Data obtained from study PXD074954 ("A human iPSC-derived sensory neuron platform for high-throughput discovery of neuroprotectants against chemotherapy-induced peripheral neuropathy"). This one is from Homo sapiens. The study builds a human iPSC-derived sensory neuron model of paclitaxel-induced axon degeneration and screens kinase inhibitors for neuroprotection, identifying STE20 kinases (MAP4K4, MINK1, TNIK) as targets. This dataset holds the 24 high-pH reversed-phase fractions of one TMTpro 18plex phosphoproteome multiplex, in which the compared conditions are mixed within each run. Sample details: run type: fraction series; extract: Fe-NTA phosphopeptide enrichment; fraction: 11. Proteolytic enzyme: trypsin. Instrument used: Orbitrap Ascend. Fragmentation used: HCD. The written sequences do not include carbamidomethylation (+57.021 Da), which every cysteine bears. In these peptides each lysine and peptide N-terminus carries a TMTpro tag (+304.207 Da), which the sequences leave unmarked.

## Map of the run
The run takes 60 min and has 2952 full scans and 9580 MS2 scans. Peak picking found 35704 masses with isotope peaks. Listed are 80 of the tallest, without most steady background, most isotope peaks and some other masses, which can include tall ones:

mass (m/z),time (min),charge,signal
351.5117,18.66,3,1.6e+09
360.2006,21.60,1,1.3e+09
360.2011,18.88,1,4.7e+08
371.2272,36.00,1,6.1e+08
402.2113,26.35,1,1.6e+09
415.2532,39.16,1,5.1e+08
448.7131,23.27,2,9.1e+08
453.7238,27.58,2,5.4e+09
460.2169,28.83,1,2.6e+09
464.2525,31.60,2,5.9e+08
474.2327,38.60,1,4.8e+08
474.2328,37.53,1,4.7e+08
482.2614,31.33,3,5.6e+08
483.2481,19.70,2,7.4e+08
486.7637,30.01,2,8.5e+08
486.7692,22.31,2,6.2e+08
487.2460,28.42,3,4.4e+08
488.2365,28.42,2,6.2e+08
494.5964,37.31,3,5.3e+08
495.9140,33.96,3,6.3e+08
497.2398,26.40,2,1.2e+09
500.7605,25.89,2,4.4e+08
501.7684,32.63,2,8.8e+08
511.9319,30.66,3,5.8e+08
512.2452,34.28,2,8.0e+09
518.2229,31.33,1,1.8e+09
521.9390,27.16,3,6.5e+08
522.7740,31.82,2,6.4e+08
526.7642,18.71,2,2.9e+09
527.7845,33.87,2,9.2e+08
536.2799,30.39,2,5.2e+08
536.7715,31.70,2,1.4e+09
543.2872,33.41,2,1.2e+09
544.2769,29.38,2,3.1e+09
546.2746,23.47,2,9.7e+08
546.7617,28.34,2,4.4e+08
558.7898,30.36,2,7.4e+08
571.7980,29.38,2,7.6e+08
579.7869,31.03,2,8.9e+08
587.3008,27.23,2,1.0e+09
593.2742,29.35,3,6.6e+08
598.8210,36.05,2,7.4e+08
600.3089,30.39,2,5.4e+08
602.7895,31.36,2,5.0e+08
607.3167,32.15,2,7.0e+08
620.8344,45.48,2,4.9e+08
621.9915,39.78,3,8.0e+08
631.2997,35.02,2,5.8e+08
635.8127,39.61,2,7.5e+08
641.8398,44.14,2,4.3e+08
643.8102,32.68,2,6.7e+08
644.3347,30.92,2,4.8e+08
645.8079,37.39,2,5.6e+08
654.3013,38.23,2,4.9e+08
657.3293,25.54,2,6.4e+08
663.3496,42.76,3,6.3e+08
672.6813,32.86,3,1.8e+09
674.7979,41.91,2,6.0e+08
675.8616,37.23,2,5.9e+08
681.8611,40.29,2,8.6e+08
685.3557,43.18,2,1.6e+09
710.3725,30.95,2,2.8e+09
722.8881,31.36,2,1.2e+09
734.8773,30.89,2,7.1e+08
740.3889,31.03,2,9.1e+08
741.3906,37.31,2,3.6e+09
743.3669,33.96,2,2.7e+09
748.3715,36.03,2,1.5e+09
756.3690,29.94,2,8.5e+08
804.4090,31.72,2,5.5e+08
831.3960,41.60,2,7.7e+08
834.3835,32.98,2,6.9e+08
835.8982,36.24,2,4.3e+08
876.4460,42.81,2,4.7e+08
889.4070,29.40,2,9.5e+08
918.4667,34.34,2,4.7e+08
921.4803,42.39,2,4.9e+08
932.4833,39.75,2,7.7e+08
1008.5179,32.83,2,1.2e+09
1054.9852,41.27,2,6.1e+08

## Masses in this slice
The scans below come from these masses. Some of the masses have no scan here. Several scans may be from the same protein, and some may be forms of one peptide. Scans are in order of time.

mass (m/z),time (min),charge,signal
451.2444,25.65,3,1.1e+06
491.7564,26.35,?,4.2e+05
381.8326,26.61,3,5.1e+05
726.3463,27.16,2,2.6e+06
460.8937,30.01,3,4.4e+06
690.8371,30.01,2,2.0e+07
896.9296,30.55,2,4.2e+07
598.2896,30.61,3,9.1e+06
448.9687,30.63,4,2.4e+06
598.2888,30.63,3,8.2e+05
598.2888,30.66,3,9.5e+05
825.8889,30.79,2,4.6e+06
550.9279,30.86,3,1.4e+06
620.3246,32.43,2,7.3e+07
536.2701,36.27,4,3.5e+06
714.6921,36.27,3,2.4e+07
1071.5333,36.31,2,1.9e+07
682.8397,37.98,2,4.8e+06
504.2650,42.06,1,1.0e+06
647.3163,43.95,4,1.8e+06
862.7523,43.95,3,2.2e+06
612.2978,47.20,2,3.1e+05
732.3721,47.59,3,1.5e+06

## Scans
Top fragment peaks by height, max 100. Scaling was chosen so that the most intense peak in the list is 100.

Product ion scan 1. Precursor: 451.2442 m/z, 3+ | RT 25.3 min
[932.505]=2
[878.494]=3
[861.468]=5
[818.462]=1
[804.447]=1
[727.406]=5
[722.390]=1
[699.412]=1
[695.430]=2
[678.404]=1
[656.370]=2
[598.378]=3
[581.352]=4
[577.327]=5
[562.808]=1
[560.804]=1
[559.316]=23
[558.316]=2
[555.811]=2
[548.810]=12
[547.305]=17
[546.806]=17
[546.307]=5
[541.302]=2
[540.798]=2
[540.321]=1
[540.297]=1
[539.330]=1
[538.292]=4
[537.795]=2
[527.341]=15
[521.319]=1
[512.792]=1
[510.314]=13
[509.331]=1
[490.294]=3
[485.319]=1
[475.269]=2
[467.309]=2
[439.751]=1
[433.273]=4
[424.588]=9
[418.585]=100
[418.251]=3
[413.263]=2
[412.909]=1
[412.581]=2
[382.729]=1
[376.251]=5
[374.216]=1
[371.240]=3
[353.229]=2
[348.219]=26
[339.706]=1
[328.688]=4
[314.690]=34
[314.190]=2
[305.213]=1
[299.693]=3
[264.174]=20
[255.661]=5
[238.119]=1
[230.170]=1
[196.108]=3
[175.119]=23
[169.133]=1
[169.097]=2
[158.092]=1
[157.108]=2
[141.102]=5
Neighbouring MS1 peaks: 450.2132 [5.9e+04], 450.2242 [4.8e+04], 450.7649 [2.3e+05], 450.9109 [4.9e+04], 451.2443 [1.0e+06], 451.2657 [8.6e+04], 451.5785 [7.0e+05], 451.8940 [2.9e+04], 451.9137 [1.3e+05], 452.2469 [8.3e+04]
Marked peaks:
175.119 → y1
527.341 → y4
264.174 → y4++
598.378 → y5
299.693 → y5++
695.430 → y6
348.219 → y6++
376.251 → b1
433.273 → b2
490.294 → b3
157.108 → y1-H2O
158.092 → y1-NH3
314.190 → y2-NH3
413.263 → y3-NH3
509.331 → y4-H2O
510.314 → y4-NH3
255.661 → y4-NH3++
581.352 → y5-NH3
678.404 → y6-NH3
339.706 → y6-NH3++
382.729 → y7-H3PO4++
878.494 → y9-H3PO4
439.751 → y9-H3PO4++
559.316 → b4-H3PO4
656.370 → b5-H3PO4
727.406 → b6-H3PO4
540.321 → b9-H3PO4++
418.585 → precursor-H3PO4+++
141.102 → internal PA-CO
169.097 → internal PA
353.229 → internal PVR
521.319 → internal PAPVR
305.213 → cleaved tag
Match: AGGS(ph)PAPVRR
Estimated confidence: very strong, 99%
Protein: MAP7 domain-containing protein 1 (MAP7D1, Q3KQU3)

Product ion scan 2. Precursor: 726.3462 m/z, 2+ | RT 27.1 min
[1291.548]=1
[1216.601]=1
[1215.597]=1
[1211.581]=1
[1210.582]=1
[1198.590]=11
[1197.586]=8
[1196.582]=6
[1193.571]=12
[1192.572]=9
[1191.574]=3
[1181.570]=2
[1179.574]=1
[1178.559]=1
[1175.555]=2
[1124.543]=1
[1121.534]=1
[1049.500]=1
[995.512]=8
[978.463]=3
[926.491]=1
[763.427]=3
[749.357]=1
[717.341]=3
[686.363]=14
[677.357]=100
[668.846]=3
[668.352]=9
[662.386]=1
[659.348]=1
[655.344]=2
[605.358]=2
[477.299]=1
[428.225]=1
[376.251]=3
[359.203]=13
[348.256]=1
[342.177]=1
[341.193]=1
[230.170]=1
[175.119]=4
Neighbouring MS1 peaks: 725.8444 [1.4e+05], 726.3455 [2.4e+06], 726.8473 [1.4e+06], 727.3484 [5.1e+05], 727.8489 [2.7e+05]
Marked peaks:
175.119 → y1
359.203 → y3
376.251 → b1
477.299 → b2
605.358 → b3
662.386 → b4
763.427 → b5
926.491 → b6
341.193 → y3-H2O
342.177 → y3-NH3
428.225 → y4-H3PO4
749.357 → y7-H3PO4
978.463 → y9-H3PO4
995.512 → b7-H3PO4
348.256 → a1
677.357 → precursor-H3PO4++
717.341 → precursor-H2O++
Match: ATQGTYS(ph)PSR
Estimated confidence: very strong, 99%
Protein: Protein crumbs homolog 1 (CRB1, P82279)

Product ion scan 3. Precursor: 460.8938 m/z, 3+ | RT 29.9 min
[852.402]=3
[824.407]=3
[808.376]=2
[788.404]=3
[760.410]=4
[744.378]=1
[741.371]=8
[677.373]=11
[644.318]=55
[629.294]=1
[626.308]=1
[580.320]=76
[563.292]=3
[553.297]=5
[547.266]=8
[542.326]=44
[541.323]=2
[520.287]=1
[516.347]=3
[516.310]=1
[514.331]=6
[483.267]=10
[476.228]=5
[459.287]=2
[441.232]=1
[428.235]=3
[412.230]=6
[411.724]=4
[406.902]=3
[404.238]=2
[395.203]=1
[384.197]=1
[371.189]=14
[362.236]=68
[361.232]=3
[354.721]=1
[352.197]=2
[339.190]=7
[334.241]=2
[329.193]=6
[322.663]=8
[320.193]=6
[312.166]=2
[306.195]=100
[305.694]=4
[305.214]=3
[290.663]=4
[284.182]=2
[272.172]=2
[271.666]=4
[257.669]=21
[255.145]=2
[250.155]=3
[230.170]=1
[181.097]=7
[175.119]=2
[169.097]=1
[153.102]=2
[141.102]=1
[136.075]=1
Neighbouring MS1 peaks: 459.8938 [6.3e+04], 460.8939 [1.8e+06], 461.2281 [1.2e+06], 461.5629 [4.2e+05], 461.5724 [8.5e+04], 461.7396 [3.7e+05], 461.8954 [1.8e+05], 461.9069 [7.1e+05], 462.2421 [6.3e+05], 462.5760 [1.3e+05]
Marked peaks:
175.119 → y1
272.172 → y2
329.193 → y3
476.228 → y4
547.266 → y5
644.318 → y6
322.663 → y6++
741.371 → y7
371.189 → y7++
362.236 → b1
459.287 → b2
255.145 → y2-NH3
312.166 → y3-NH3
412.230 → y4-CH4SO
483.267 → y5-CH4SO
580.320 → y6-CH4SO
290.663 → y6-CH4SO++
677.373 → y7-CH4SO
339.190 → y7-CH4SO++
824.407 → y8-H3PO4
542.326 → b3-H3PO4
334.241 → a1
428.235 → precursor-H3PO4+++
141.102 → internal PA-CO
169.097 → internal PA
305.214 → cleaved tag
Match: GPT(ph)PPAM(ox)GPR
Estimated confidence: very strong, 99%
Protein: MAP7 domain-containing protein 1 (MAP7D1, Q3KQU3)

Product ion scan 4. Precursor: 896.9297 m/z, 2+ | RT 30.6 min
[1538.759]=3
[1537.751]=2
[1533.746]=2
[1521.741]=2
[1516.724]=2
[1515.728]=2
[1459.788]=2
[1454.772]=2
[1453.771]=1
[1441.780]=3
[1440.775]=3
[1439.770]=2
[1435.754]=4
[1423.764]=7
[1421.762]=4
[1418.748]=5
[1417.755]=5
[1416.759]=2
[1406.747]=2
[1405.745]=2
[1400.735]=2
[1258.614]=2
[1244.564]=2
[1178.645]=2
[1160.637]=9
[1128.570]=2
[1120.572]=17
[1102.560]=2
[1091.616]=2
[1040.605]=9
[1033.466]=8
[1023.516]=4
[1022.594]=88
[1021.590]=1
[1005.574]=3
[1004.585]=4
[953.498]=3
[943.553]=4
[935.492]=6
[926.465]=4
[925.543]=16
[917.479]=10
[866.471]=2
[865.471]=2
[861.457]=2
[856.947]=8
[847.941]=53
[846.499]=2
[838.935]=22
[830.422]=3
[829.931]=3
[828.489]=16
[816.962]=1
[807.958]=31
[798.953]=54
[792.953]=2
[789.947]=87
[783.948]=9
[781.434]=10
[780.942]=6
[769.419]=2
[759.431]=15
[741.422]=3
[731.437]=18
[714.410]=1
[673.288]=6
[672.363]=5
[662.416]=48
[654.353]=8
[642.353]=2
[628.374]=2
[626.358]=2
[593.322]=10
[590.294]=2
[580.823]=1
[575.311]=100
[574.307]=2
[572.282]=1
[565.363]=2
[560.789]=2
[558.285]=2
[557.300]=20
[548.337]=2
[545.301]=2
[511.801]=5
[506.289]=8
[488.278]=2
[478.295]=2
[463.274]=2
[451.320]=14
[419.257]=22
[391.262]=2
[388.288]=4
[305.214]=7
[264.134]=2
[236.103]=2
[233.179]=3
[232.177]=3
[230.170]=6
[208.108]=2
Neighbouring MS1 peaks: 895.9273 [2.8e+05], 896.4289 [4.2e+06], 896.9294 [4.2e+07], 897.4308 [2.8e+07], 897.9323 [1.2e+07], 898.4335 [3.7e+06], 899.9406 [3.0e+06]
Marked peaks:
451.320 → y1
565.363 → y2
662.416 → y3
926.465 → y5
1023.516 → y6
1120.572 → y7
560.789 → y7++
419.257 → b1
506.289 → b2
673.288 → b3
548.337 → y2-NH3
731.437 → y4-H3PO4
828.489 → y5-H3PO4
925.543 → y6-H3PO4
463.274 → y6-H3PO4++
1022.594 → y7-H3PO4
1102.560 → y7-H2O
511.801 → y7-H3PO4++
488.278 → b2-H2O
575.311 → b3-H3PO4
672.363 → b4-H3PO4
769.419 → b5-H3PO4
866.471 → b6-H3PO4
1033.466 → b7-H3PO4
1244.564 → b9-H3PO4
391.262 → a1
478.295 → a2
847.941 → precursor-H3PO4++
305.214 → cleaved tag
Match: NSS(ph)PPPS(ph)PNK
Estimated confidence: very strong, 99%
Protein: Plasma membrane calcium-transporting ATPase 1 (ATP2B1, P20020)

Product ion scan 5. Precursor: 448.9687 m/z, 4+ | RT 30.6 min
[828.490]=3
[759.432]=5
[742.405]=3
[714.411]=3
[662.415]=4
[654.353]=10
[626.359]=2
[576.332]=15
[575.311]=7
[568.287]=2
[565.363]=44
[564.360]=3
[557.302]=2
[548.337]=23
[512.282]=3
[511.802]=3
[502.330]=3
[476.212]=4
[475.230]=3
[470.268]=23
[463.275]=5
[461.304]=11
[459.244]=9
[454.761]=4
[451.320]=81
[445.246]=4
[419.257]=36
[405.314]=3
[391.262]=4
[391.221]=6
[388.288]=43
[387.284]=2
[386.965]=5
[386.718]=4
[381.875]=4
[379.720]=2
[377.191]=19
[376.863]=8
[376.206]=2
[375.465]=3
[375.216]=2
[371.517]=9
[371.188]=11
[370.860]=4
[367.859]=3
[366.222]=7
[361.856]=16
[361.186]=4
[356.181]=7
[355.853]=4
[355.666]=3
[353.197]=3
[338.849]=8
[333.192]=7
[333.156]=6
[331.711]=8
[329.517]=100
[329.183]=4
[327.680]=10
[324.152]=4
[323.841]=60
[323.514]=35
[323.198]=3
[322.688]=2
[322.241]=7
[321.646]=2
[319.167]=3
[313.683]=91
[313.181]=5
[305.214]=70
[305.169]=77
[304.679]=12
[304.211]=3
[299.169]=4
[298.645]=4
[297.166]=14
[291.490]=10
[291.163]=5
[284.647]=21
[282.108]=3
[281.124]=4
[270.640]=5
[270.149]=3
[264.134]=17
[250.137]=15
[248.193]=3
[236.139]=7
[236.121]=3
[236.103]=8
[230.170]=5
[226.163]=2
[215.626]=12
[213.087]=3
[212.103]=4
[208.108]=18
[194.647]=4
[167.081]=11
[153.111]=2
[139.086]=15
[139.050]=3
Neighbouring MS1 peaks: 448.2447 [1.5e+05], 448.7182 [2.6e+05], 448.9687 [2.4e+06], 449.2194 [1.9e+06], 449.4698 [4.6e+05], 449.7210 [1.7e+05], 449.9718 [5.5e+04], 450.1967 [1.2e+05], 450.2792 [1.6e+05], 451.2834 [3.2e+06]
The same neutral mass as scan 4, in a different charge state and at about the same time. Recurring here: scan 4's b1, y1, y2 and y3.
Marked peaks:
451.320 → y1
226.163 → y1++
565.363 → y2
662.415 → y3
331.711 → y3++
419.257 → b1
548.337 → y2-NH3
323.198 → y3-NH3++
366.222 → y4-H3PO4++
828.490 → y5-H3PO4
463.275 → y6-H3PO4++
511.802 → y7-H3PO4++
575.311 → b3-H3PO4
391.262 → a1
305.214 → cleaved tag
Match: NSS(ph)PPPS(ph)PNK
Estimated confidence: strong, 85%
Could also be: NS(ph)SPPPS(ph)PNK, very weak, 10%
Protein: Plasma membrane calcium-transporting ATPase 1 (ATP2B1, P20020)

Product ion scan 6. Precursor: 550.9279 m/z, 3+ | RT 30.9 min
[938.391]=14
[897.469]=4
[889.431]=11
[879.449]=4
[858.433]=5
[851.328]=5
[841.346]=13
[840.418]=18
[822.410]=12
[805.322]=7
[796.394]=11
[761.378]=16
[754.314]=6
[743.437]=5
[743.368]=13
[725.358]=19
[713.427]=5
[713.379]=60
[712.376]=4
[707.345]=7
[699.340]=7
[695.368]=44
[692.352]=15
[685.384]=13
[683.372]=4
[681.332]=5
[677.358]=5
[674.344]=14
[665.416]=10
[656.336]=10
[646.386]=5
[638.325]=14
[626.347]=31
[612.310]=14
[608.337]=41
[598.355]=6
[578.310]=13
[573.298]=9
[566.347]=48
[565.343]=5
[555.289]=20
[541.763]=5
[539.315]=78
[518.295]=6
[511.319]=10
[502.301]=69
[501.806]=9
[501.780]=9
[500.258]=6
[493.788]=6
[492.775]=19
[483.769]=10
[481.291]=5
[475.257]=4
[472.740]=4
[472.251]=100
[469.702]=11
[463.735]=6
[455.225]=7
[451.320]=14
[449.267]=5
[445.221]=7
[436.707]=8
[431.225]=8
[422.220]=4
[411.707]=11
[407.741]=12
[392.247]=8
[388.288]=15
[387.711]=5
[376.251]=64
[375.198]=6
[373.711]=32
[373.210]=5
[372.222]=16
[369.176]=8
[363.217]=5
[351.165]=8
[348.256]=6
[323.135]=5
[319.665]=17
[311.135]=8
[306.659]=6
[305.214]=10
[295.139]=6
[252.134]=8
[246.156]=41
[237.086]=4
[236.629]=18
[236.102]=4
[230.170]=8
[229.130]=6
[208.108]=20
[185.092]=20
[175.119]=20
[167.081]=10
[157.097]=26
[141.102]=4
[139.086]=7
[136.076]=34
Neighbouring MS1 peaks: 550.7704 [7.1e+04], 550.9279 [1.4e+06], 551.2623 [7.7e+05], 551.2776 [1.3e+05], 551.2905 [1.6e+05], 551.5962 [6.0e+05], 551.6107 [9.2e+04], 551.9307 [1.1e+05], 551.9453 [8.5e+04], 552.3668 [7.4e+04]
Marked peaks:
175.119 → y1
246.156 → y2
375.198 → y3
472.251 → y4
236.629 → y4++
754.314 → y6
841.346 → y7
938.391 → y8
469.702 → y8++
376.251 → b1
539.315 → b2
626.347 → b3
713.379 → b4
897.469 → b6
229.130 → y2-NH3
455.225 → y4-NH3
555.289 → y5-H3PO4
656.336 → y6-H3PO4
743.368 → y7-H3PO4
840.418 → y8-H3PO4
608.337 → b3-H2O
695.368 → b4-H2O
879.449 → b6-H2O
348.256 → a1
511.319 → a2
598.355 → a3
685.384 → a4
157.097 → internal SP-CO
167.081 → internal SP-H2O
185.092 → internal SP
136.076 → immonium Y
305.214 → cleaved tag
Match: AYSSPSTT(ph)PEAR
Estimated confidence: weak, 45%
Could also be: AYSSPS(ph)TTPEAR, very weak, 30%; AYSSPST(ph)TPEAR, very weak, 15%; AYSS(ph)PSTTPEAR, very weak, 10%
Protein: Protein Smaug homolog 1 (SAMD4A, Q9UPU9)

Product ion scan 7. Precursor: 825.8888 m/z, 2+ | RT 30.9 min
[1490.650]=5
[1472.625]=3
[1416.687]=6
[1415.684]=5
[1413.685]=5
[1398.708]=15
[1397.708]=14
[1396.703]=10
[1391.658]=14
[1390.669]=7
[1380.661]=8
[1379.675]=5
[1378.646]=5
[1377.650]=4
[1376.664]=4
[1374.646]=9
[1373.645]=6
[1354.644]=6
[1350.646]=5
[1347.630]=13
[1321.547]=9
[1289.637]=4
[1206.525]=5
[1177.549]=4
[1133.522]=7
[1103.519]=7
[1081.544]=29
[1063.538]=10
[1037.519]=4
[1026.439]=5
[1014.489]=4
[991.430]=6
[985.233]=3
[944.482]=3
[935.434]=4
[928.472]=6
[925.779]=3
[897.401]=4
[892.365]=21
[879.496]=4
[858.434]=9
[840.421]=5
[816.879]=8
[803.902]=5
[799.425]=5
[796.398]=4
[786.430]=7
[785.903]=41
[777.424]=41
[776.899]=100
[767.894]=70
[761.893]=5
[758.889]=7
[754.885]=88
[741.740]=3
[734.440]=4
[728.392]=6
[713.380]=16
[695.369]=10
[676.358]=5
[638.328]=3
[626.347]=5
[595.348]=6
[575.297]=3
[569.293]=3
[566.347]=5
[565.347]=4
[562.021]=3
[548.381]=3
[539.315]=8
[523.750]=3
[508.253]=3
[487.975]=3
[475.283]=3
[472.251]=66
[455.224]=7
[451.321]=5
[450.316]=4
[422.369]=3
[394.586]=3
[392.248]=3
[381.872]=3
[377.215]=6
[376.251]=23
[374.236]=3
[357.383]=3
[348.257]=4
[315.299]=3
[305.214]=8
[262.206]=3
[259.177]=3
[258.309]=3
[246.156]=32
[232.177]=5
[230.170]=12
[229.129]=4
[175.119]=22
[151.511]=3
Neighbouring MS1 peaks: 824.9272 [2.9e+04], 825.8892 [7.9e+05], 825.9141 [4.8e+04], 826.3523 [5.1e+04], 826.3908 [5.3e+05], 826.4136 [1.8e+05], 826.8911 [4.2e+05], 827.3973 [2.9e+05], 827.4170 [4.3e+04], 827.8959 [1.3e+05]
Marked peaks:
175.119 → y1
246.156 → y2
472.251 → y4
858.434 → y8
376.251 → b1
539.315 → b2
626.347 → b3
229.129 → y2-NH3
455.224 → y4-NH3
840.421 → y8-H2O
1014.489 → y10-H3PO4
1177.549 → y11-H3PO4
695.369 → b4-H3PO4
1081.544 → b8-H3PO4
348.257 → a1
776.899 → precursor-H3PO4++
816.879 → precursor-H2O++
305.214 → cleaved tag
Match: AYSS(ph)PSTTPEAR
Estimated confidence: very weak, 35%
Could also be: AYSSPSTT(ph)PEAR, very weak, 35%; AYSSPS(ph)TTPEAR, very weak, 20%; AYSSPST(ph)TPEAR, very weak, 10%
Protein: Protein Smaug homolog 1 (SAMD4A, Q9UPU9)

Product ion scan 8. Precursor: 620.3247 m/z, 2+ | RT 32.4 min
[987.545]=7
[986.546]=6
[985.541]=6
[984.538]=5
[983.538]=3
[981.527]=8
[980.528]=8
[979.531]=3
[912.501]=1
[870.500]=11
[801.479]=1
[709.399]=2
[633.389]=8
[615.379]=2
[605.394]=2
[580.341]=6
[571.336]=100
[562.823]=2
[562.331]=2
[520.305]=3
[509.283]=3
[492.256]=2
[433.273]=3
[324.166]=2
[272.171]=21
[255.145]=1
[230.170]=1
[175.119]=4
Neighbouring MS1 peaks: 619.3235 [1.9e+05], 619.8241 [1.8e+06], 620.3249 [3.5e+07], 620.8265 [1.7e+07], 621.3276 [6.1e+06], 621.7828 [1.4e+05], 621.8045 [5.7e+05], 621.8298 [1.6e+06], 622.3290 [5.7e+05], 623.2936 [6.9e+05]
Marked peaks:
175.119 → y1
272.171 → y2
433.273 → b1
520.305 → b2
633.389 → b3
801.479 → b5
255.145 → y2-NH3
509.283 → y5-H3PO4
709.399 → y7-H3PO4
615.379 → b3-H2O
870.500 → b6-H3PO4
605.394 → a3
571.336 → precursor-H3PO4++
Match: QSLPAS(ph)PR
Estimated confidence: very strong, 99%
Protein: MAP7 domain-containing protein 1 (MAP7D1, Q3KQU3)

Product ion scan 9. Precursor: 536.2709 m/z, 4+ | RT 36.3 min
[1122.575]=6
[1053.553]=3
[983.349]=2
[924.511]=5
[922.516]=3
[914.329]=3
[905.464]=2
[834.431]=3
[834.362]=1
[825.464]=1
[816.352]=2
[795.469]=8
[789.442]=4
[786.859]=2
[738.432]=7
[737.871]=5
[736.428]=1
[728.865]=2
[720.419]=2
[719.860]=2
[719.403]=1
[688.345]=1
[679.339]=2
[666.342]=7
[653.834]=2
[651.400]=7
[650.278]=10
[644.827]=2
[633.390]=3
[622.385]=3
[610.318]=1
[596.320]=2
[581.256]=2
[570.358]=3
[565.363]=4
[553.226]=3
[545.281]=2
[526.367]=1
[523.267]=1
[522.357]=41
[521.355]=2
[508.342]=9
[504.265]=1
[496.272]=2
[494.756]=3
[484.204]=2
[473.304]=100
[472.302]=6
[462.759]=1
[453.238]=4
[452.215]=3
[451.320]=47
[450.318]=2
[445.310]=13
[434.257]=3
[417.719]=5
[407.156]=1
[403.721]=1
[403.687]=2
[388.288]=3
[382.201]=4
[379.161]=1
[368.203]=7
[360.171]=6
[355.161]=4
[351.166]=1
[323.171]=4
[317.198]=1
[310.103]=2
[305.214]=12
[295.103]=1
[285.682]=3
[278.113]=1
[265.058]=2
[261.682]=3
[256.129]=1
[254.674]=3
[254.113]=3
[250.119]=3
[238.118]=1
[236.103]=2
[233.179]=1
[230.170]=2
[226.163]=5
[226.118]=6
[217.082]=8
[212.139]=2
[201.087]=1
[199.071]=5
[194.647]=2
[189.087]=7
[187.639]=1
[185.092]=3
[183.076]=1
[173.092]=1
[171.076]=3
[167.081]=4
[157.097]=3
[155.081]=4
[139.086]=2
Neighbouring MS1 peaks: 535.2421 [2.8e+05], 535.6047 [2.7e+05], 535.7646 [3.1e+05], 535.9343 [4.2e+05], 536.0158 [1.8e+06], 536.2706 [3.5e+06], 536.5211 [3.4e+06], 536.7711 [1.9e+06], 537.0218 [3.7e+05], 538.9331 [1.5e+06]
Marked peaks:
451.320 → y1
226.163 → y1++
522.357 → y2
261.682 → y2++
651.400 → y3
738.432 → y4
825.464 → y5
922.516 → y6
786.859 → y11++
473.304 → b2
570.358 → b3
795.469 → b5
924.511 → b6
1053.553 → b7
633.390 → y3-H2O
317.198 → y3-H2O++
720.419 → y4-H2O
496.272 → y7-H3PO4++
737.871 → y11-H3PO4++
1122.575 → b8-H3PO4
445.310 → a2
157.097 → internal PS-CO
167.081 → internal PS-H2O
173.092 → internal EA-CO
183.076 → internal EA-H2O
185.092 → internal PS
189.087 → internal SE-CO
199.071 → internal SE-H2O
201.087 → internal EA
217.082 → internal SE
226.118 → internal PQ
265.058 → internal S(ph)P
323.171 → internal PPQ
355.161 → internal PQE
452.215 → internal PPQE
484.204 → internal PQEE
581.256 → internal PPQEE
305.214 → cleaved tag
Match: PAPPQEES(ph)PSSEAK
Estimated confidence: very strong, 99%
Protein: MAP7 domain-containing protein 1 (MAP7D1, Q3KQU3)

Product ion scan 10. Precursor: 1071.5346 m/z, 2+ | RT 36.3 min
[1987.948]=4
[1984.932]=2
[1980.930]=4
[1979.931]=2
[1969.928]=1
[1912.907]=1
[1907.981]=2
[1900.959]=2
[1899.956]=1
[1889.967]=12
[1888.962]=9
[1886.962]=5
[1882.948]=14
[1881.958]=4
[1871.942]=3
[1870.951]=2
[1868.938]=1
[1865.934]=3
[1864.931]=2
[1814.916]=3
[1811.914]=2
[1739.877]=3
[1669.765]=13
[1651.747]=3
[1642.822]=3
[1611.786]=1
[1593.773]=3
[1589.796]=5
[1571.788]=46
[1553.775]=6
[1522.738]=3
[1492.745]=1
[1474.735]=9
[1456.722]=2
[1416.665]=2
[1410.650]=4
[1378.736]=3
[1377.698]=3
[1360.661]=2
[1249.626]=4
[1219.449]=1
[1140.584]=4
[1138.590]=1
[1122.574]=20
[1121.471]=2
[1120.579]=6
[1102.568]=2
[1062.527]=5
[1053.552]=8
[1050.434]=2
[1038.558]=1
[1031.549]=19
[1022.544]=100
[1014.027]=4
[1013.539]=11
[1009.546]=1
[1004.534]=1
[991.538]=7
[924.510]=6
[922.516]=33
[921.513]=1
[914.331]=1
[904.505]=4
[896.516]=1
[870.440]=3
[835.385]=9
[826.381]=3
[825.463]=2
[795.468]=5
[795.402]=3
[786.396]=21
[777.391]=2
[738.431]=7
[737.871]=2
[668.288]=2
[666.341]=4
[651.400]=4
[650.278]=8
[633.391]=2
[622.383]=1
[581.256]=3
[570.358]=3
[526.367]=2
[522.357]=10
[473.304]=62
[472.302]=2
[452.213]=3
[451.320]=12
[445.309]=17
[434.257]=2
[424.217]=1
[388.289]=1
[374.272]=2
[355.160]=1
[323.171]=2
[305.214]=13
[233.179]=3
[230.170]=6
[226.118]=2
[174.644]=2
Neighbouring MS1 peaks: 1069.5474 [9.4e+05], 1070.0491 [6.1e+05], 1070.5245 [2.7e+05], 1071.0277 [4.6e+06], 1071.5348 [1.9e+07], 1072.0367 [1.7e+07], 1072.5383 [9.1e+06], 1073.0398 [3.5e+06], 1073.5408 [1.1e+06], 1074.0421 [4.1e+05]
Same neutral mass as scan 9, at another charge and at about the same time. The peaks in common include that scan's b6, b7, y1, y2, y3, y4, y5 and y6.
Marked peaks:
451.320 → y1
522.357 → y2
651.400 → y3
738.431 → y4
825.463 → y5
922.516 → y6
1669.765 → y12
835.385 → y12++
473.304 → b2
570.358 → b3
795.468 → b5
924.510 → b6
1053.552 → b7
633.391 → y3-H2O
904.505 → y6-H2O
991.538 → y7-H3PO4
1120.579 → y8-H3PO4
1249.626 → y9-H3PO4
1474.735 → y11-H3PO4
737.871 → y11-H3PO4++
1571.788 → y12-H3PO4
1651.747 → y12-H2O
786.396 → y12-H3PO4++
826.381 → y12-H2O++
1642.822 → y13-H3PO4
1122.574 → b8-H3PO4
1522.738 → b12-H3PO4
1593.773 → b13-H3PO4
374.272 → a1
445.309 → a2
896.516 → a6
1022.544 → precursor-H3PO4++
1062.527 → precursor-H2O++
226.118 → internal PQ
323.171 → internal PPQ
355.160 → internal PQE
452.213 → internal PPQE
581.256 → internal PPQEE
305.214 → cleaved tag
Match: PAPPQEES(ph)PSSEAK
Estimated confidence: very strong, 99%
Protein: MAP7 domain-containing protein 1 (MAP7D1, Q3KQU3)

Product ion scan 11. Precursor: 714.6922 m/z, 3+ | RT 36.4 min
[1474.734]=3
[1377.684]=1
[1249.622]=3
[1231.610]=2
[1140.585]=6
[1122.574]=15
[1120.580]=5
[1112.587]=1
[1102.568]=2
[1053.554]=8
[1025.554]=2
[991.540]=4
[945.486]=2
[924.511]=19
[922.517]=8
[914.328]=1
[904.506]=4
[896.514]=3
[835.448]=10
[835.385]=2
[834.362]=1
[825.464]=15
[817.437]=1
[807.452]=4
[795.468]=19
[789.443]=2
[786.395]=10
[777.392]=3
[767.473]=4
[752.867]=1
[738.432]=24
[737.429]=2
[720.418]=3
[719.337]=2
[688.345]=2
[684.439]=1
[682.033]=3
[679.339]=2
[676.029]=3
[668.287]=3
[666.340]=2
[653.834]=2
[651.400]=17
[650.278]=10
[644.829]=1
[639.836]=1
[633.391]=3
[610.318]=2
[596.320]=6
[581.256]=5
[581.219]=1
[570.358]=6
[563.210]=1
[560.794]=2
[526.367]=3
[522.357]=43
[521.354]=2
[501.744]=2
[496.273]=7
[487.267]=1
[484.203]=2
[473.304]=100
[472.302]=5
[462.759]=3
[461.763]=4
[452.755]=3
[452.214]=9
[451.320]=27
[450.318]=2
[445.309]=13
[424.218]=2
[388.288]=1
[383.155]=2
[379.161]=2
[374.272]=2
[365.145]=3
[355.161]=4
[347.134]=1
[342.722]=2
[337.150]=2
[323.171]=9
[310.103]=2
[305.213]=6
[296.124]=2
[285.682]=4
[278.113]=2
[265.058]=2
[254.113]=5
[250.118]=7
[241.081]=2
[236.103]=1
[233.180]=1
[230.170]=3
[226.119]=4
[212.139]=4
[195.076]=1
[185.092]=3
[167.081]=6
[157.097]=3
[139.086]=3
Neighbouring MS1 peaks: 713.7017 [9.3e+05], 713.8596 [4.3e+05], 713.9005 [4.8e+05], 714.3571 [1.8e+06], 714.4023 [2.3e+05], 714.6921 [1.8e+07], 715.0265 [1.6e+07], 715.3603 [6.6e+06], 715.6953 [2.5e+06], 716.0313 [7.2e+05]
The same neutral mass as scan 10, in a different charge state and at about the same time. Recurring here: that scan's b7, y1, y2, y3, y4, y5, y6 and y12++.
Marked peaks:
451.320 → y1
522.357 → y2
651.400 → y3
738.432 → y4
825.464 → y5
922.517 → y6
461.763 → y6++
835.385 → y12++
473.304 → b2
570.358 → b3
795.468 → b5
924.511 → b6
1053.554 → b7
633.391 → y3-H2O
720.418 → y4-H2O
807.452 → y5-H2O
904.506 → y6-H2O
452.755 → y6-H2O++
991.540 → y7-H3PO4
496.273 → y7-H3PO4++
1120.580 → y8-H3PO4
560.794 → y8-H3PO4++
1249.622 → y9-H3PO4
1377.684 → y10-H3PO4
1474.734 → y11-H3PO4
786.395 → y12-H3PO4++
1122.574 → b8-H3PO4
374.272 → a1
445.309 → a2
767.473 → a5
896.514 → a6
1025.554 → a7
682.033 → precursor-H3PO4+++
157.097 → internal PS-CO
167.081 → internal PS-H2O
185.092 → internal PS
226.119 → internal PQ
265.058 → internal S(ph)P
323.171 → internal PPQ
337.150 → internal PQE-H2O
355.161 → internal PQE
452.214 → internal PPQE
484.203 → internal PQEE
581.256 → internal PPQEE
305.213 → cleaved tag
Match: PAPPQEES(ph)PSSEAK
Estimated confidence: very strong, 98%
Protein: MAP7 domain-containing protein 1 (MAP7D1, Q3KQU3)

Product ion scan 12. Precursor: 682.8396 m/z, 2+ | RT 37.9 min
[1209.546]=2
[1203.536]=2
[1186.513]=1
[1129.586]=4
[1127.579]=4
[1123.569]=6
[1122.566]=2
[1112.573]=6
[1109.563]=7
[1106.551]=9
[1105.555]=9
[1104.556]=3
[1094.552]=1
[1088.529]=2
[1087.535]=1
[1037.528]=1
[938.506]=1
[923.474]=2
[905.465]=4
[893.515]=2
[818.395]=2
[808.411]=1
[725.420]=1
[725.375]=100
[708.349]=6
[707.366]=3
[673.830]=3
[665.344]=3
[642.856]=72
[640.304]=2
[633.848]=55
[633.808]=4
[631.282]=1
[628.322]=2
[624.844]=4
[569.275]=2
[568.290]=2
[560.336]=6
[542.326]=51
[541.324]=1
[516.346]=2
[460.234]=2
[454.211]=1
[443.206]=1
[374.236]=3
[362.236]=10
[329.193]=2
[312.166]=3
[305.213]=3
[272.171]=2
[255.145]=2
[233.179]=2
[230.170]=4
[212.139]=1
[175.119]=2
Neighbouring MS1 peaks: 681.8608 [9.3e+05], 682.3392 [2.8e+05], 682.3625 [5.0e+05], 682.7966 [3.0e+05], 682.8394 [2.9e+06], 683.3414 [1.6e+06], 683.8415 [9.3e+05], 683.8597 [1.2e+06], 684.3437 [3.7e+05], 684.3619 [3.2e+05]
Against scan 3, the neutral mass is about 15.99 Da lighter. The peaks in common include that scan's b1, y1, y2 and y3. Shifted by that mass: scan 3's y4 to 460.234, y6 to 628.322, y7 to 725.375.
Marked peaks:
175.119 → y1
272.171 → y2
329.193 → y3
460.234 → y4
628.322 → y6
725.375 → y7
362.236 → b1
640.304 → b3
255.145 → y2-NH3
312.166 → y3-NH3
443.206 → y4-NH3
708.349 → y7-NH3
808.411 → y8-H3PO4
905.465 → y9-H3PO4
542.326 → b3-H3PO4
938.506 → b7-H3PO4
633.848 → precursor-H3PO4++
673.830 → precursor-H2O++
454.211 → internal PPAMG
305.213 → cleaved tag
Match: GPT(ph)PPAMGPR
Estimated confidence: very strong, 99%
Protein: MAP7 domain-containing protein 1 (MAP7D1, Q3KQU3)

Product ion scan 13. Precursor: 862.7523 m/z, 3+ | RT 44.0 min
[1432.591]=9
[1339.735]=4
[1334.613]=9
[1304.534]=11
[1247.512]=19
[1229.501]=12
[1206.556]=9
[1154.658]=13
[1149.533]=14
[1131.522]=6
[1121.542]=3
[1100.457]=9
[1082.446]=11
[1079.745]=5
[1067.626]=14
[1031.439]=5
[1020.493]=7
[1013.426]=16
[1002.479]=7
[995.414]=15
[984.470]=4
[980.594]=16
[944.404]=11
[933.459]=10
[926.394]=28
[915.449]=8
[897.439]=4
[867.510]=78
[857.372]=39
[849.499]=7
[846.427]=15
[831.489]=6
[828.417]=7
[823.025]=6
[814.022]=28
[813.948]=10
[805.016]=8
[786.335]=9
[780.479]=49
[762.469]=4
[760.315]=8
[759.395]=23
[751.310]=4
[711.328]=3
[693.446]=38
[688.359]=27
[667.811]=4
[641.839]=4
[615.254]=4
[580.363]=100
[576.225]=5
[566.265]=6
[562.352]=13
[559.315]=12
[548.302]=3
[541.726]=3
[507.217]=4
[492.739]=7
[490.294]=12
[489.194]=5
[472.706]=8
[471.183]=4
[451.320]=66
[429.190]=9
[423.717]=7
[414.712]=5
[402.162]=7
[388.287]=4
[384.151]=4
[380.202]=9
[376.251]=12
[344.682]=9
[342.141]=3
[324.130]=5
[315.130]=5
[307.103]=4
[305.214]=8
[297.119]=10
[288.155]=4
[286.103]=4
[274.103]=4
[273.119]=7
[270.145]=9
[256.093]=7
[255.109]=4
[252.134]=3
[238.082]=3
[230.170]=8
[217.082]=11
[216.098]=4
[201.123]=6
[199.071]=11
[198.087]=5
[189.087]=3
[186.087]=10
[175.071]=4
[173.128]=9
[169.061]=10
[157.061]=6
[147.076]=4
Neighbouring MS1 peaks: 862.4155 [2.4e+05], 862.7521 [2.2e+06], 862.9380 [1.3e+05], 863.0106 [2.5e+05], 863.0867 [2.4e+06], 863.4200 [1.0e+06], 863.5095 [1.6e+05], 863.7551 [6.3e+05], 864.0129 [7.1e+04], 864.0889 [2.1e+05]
Marked peaks:
451.320 → y1
580.363 → y2
693.446 → y3
780.479 → y4
867.510 → y5
980.594 → y6
1067.626 → y7
1154.658 → y8
1339.735 → y10
376.251 → b1
490.294 → b2
786.335 → b4
857.372 → b5
944.404 → b6
1031.439 → b7
1247.512 → b9
1304.534 → b10
1432.591 → b11
562.352 → y2-H2O
762.469 → y4-H2O
849.499 → y5-H2O
559.315 → b3-H3PO4
688.359 → b4-H3PO4
759.395 → b5-H3PO4
846.427 → b6-H3PO4
926.394 → b6-H2O
933.459 → b7-H3PO4
1013.426 → b7-H2O
1020.493 → b8-H3PO4
1100.457 → b8-H2O
1149.533 → b9-H3PO4
1229.501 → b9-H2O
1206.556 → b10-H3PO4
1334.613 → b11-H3PO4
147.076 → internal SS-CO
157.061 → internal SS-H2O
173.128 → internal SL-CO
175.071 → internal SS
186.087 → internal GQ
189.087 → internal SE-CO
198.087 → internal QS-H2O
199.071 → internal SE-H2O
201.123 → internal SL
216.098 → internal QS
217.082 → internal SE
255.109 → internal GQS-H2O
256.093 → internal SEG-H2O
270.145 → internal SSL-H2O
273.119 → internal GQS
274.103 → internal SEG
288.155 → internal SSL
297.119 → internal EGQ-H2O
315.130 → internal EGQ
402.162 → internal SEGQ
305.214 → cleaved tag
Match: ANS(ph)EASSSEGQSSLSSLEK
Estimated confidence: very strong, 99%
Protein: Transcription factor Gibbin (AHDC1, Q5TGY3)

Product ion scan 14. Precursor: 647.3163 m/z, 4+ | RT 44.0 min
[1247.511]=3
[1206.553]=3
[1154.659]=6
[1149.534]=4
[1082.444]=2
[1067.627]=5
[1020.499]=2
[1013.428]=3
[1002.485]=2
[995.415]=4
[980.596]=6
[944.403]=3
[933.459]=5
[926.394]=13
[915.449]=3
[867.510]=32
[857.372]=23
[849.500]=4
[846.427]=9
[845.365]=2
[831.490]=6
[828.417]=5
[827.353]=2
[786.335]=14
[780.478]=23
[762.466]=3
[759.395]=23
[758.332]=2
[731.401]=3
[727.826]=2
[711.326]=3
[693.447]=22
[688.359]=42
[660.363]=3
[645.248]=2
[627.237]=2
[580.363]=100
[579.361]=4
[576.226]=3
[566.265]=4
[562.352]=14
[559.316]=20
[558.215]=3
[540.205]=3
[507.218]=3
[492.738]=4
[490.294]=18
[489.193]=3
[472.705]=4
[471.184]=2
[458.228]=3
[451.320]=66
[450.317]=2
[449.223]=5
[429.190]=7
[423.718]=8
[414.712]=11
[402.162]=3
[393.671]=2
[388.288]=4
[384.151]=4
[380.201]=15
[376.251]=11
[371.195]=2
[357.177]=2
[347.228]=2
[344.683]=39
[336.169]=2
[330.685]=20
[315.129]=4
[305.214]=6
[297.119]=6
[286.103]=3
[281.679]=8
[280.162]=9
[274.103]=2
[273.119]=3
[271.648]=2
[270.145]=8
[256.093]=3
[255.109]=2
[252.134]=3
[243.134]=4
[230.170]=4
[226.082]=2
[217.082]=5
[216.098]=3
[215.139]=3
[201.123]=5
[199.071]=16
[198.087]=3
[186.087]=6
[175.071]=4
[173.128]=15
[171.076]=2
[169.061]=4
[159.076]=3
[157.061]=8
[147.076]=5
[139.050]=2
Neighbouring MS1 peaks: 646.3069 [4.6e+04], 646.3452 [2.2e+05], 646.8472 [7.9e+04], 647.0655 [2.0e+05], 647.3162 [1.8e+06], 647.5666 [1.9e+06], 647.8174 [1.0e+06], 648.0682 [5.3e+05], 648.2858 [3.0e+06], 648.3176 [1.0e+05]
Same neutral mass as scan 13, at another charge and at about the same time. Shared peaks include scan 13's y1, y2, y3, y4, y5, y6, y7 and y8.
Marked peaks:
451.320 → y1
580.363 → y2
693.447 → y3
347.228 → y3++
780.478 → y4
867.510 → y5
980.596 → y6
1067.627 → y7
1154.659 → y8
376.251 → b1
490.294 → b2
786.335 → b4
857.372 → b5
944.403 → b6
1247.511 → b9
562.352 → y2-H2O
281.679 → y2-H2O++
762.466 → y4-H2O
849.500 → y5-H2O
559.316 → b3-H3PO4
688.359 → b4-H3PO4
759.395 → b5-H3PO4
846.427 → b6-H3PO4
926.394 → b6-H2O
933.459 → b7-H3PO4
1013.428 → b7-H2O
1020.499 → b8-H3PO4
1149.534 → b9-H3PO4
1206.553 → b10-H3PO4
147.076 → internal SS-CO
157.061 → internal SS-H2O
159.076 → internal AS
173.128 → internal SL-CO
175.071 → internal SS
186.087 → internal GQ
198.087 → internal QS-H2O
199.071 → internal SE-H2O
201.123 → internal SL
215.139 → internal LE-CO
216.098 → internal QS
217.082 → internal SE
243.134 → internal LE
255.109 → internal GQS-H2O
256.093 → internal SEG-H2O
273.119 → internal GQS
274.103 → internal SEG
297.119 → internal EGQ-H2O
315.129 → internal EGQ
402.162 → internal SEGQ
305.214 → cleaved tag
Match: ANS(ph)EASSSEGQSSLSSLEK
Estimated confidence: very strong, 99%
Protein: Transcription factor Gibbin (AHDC1, Q5TGY3)

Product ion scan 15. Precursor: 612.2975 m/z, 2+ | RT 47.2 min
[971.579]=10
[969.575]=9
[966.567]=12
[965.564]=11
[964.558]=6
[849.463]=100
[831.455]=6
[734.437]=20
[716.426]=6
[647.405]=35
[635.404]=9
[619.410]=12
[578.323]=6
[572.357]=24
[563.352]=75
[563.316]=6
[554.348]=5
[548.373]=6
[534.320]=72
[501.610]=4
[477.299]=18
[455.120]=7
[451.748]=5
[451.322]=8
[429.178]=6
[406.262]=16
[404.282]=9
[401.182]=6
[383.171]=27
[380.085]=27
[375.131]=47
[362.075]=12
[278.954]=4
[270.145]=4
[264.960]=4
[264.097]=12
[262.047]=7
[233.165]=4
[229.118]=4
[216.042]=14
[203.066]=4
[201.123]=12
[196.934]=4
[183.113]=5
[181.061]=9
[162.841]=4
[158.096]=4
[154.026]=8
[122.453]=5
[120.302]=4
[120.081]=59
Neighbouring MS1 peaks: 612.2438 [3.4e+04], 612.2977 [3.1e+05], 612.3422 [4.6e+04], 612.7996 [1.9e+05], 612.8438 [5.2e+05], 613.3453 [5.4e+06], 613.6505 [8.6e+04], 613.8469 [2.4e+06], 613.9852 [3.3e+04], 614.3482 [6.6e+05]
Marked peaks:
262.047 → y1
375.131 → y2
406.262 → b1
477.299 → b2
534.320 → b3
647.405 → b4
734.437 → b5
849.463 → b6
716.426 → b5-H2O
831.455 → b6-H2O
619.410 → a4
183.113 → internal LS-H2O
201.123 → internal LS
203.066 → internal SD
229.118 → internal DL
216.042 → immonium Y(ph)
Match: TAGLSDLY(ph)
Estimated confidence: very strong, 99%
Protein: Tumor susceptibility gene 101 protein (TSG101, Q99816)

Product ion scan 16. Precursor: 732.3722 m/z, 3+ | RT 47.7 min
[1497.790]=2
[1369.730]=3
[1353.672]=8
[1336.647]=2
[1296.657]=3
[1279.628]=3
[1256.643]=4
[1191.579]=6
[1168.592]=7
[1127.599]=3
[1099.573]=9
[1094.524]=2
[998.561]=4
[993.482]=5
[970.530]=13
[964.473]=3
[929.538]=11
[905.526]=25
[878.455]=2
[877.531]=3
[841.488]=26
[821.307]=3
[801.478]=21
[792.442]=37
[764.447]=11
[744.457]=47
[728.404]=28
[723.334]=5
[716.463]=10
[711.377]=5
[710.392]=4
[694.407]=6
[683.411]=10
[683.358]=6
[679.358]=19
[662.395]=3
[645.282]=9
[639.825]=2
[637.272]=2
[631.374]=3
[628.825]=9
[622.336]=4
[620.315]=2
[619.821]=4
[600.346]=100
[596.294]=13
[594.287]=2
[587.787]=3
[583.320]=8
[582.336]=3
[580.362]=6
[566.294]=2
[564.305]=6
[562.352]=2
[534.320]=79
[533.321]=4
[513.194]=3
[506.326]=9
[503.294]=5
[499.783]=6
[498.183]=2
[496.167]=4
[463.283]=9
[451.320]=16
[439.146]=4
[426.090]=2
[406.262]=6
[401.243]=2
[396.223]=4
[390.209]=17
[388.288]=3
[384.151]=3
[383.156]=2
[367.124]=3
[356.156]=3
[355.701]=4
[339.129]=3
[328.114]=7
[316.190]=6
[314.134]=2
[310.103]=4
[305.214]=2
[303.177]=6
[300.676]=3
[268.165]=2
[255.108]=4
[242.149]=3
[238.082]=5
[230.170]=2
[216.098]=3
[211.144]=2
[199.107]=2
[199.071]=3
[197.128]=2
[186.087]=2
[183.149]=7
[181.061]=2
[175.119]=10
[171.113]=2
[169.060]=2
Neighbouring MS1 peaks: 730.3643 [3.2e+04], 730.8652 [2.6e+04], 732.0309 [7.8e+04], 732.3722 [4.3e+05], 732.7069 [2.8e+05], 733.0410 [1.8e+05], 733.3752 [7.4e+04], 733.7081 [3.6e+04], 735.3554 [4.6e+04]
Marked peaks:
175.119 → y1
303.177 → y2
390.209 → y3
503.294 → y4
600.346 → y5
300.676 → y5++
728.404 → y6
841.488 → y7
970.530 → y8
1099.573 → y9
406.262 → b1
463.283 → b2
534.320 → b3
631.374 → b4
744.457 → b5
801.478 → b6
929.538 → b7
582.336 → y5-H2O
583.320 → y5-NH3
710.392 → y6-H2O
711.377 → y6-NH3
355.701 → y6-H2O++
1168.592 → y10-H3PO4
1296.657 → y11-H3PO4
1353.672 → y12-H3PO4
998.561 → b8-H3PO4
1127.599 → b9-H3PO4
1256.643 → b10-H3PO4
1369.730 → b11-H3PO4
1497.790 → b12-H3PO4
506.326 → a3
716.463 → a5
171.113 → internal LG
183.149 → internal PL-CO
186.087 → internal GQ
211.144 → internal PL
216.098 → internal SQ
242.149 → internal LQ
268.165 → internal PLG
396.223 → internal PLGQ
426.090 → internal S(ph)EE
305.214 → cleaved tag
Match: TGAPLGQS(ph)EELQPLSQR
Estimated confidence: very strong, 99%
Protein: Epsin-2 (EPN2, O95208)

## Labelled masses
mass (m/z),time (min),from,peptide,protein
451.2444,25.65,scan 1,AGGS(ph)PAPVRR,MAP7D1
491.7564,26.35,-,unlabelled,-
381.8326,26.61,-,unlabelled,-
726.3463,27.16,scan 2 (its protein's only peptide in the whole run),ATQGTYS(ph)PSR,CRB1 (rests on one peptide)
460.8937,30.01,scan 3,GPT(ph)PPAM(ox)GPR,MAP7D1
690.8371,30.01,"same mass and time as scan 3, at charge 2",GPT(ph)PPAM(ox)GPR,MAP7D1
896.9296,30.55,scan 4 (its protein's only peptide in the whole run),NSS(ph)PPPS(ph)PNK,ATP2B1 (rests on one peptide)
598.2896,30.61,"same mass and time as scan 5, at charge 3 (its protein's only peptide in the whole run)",NSS(ph)PPPS(ph)PNK (site uncertain),ATP2B1 (rests on one peptide)
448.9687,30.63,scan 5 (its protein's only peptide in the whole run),NSS(ph)PPPS(ph)PNK (site uncertain),ATP2B1 (rests on one peptide)
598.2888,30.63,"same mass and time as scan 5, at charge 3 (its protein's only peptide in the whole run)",NSS(ph)PPPS(ph)PNK (site uncertain),ATP2B1 (rests on one peptide)
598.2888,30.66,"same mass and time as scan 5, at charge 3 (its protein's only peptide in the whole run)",NSS(ph)PPPS(ph)PNK (site uncertain),ATP2B1 (rests on one peptide)
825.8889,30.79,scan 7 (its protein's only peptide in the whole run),AYSS(ph)PSTTPEAR (site uncertain),SAMD4A (rests on one peptide)
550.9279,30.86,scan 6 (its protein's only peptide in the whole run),AYSSPSTT(ph)PEAR (site uncertain),SAMD4A (rests on one peptide)
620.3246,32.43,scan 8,QSLPAS(ph)PR,MAP7D1
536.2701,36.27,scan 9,PAPPQEES(ph)PSSEAK,MAP7D1
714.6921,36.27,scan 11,PAPPQEES(ph)PSSEAK,MAP7D1
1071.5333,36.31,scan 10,PAPPQEES(ph)PSSEAK,MAP7D1
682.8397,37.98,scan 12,GPT(ph)PPAMGPR,MAP7D1
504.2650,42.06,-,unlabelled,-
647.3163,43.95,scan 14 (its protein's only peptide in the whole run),ANS(ph)EASSSEGQSSLSSLEK,AHDC1 (rests on one peptide)
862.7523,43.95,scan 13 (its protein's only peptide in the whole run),ANS(ph)EASSSEGQSSLSSLEK,AHDC1 (rests on one peptide)
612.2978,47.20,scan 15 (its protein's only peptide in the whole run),TAGLSDLY(ph),TSG101 (rests on one peptide)
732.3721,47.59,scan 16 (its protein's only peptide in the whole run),TGAPLGQS(ph)EELQPLSQR,EPN2 (rests on one peptide)

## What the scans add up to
- Scans 1, 3, 8, 9, 10, 11 and 12: 4 peptides of MAP7 domain-containing protein 1 (MAP7D1, Q3KQU3). These scans cover residues 79-92, 95-104, 396-405 and 441-448 of its 841 residues.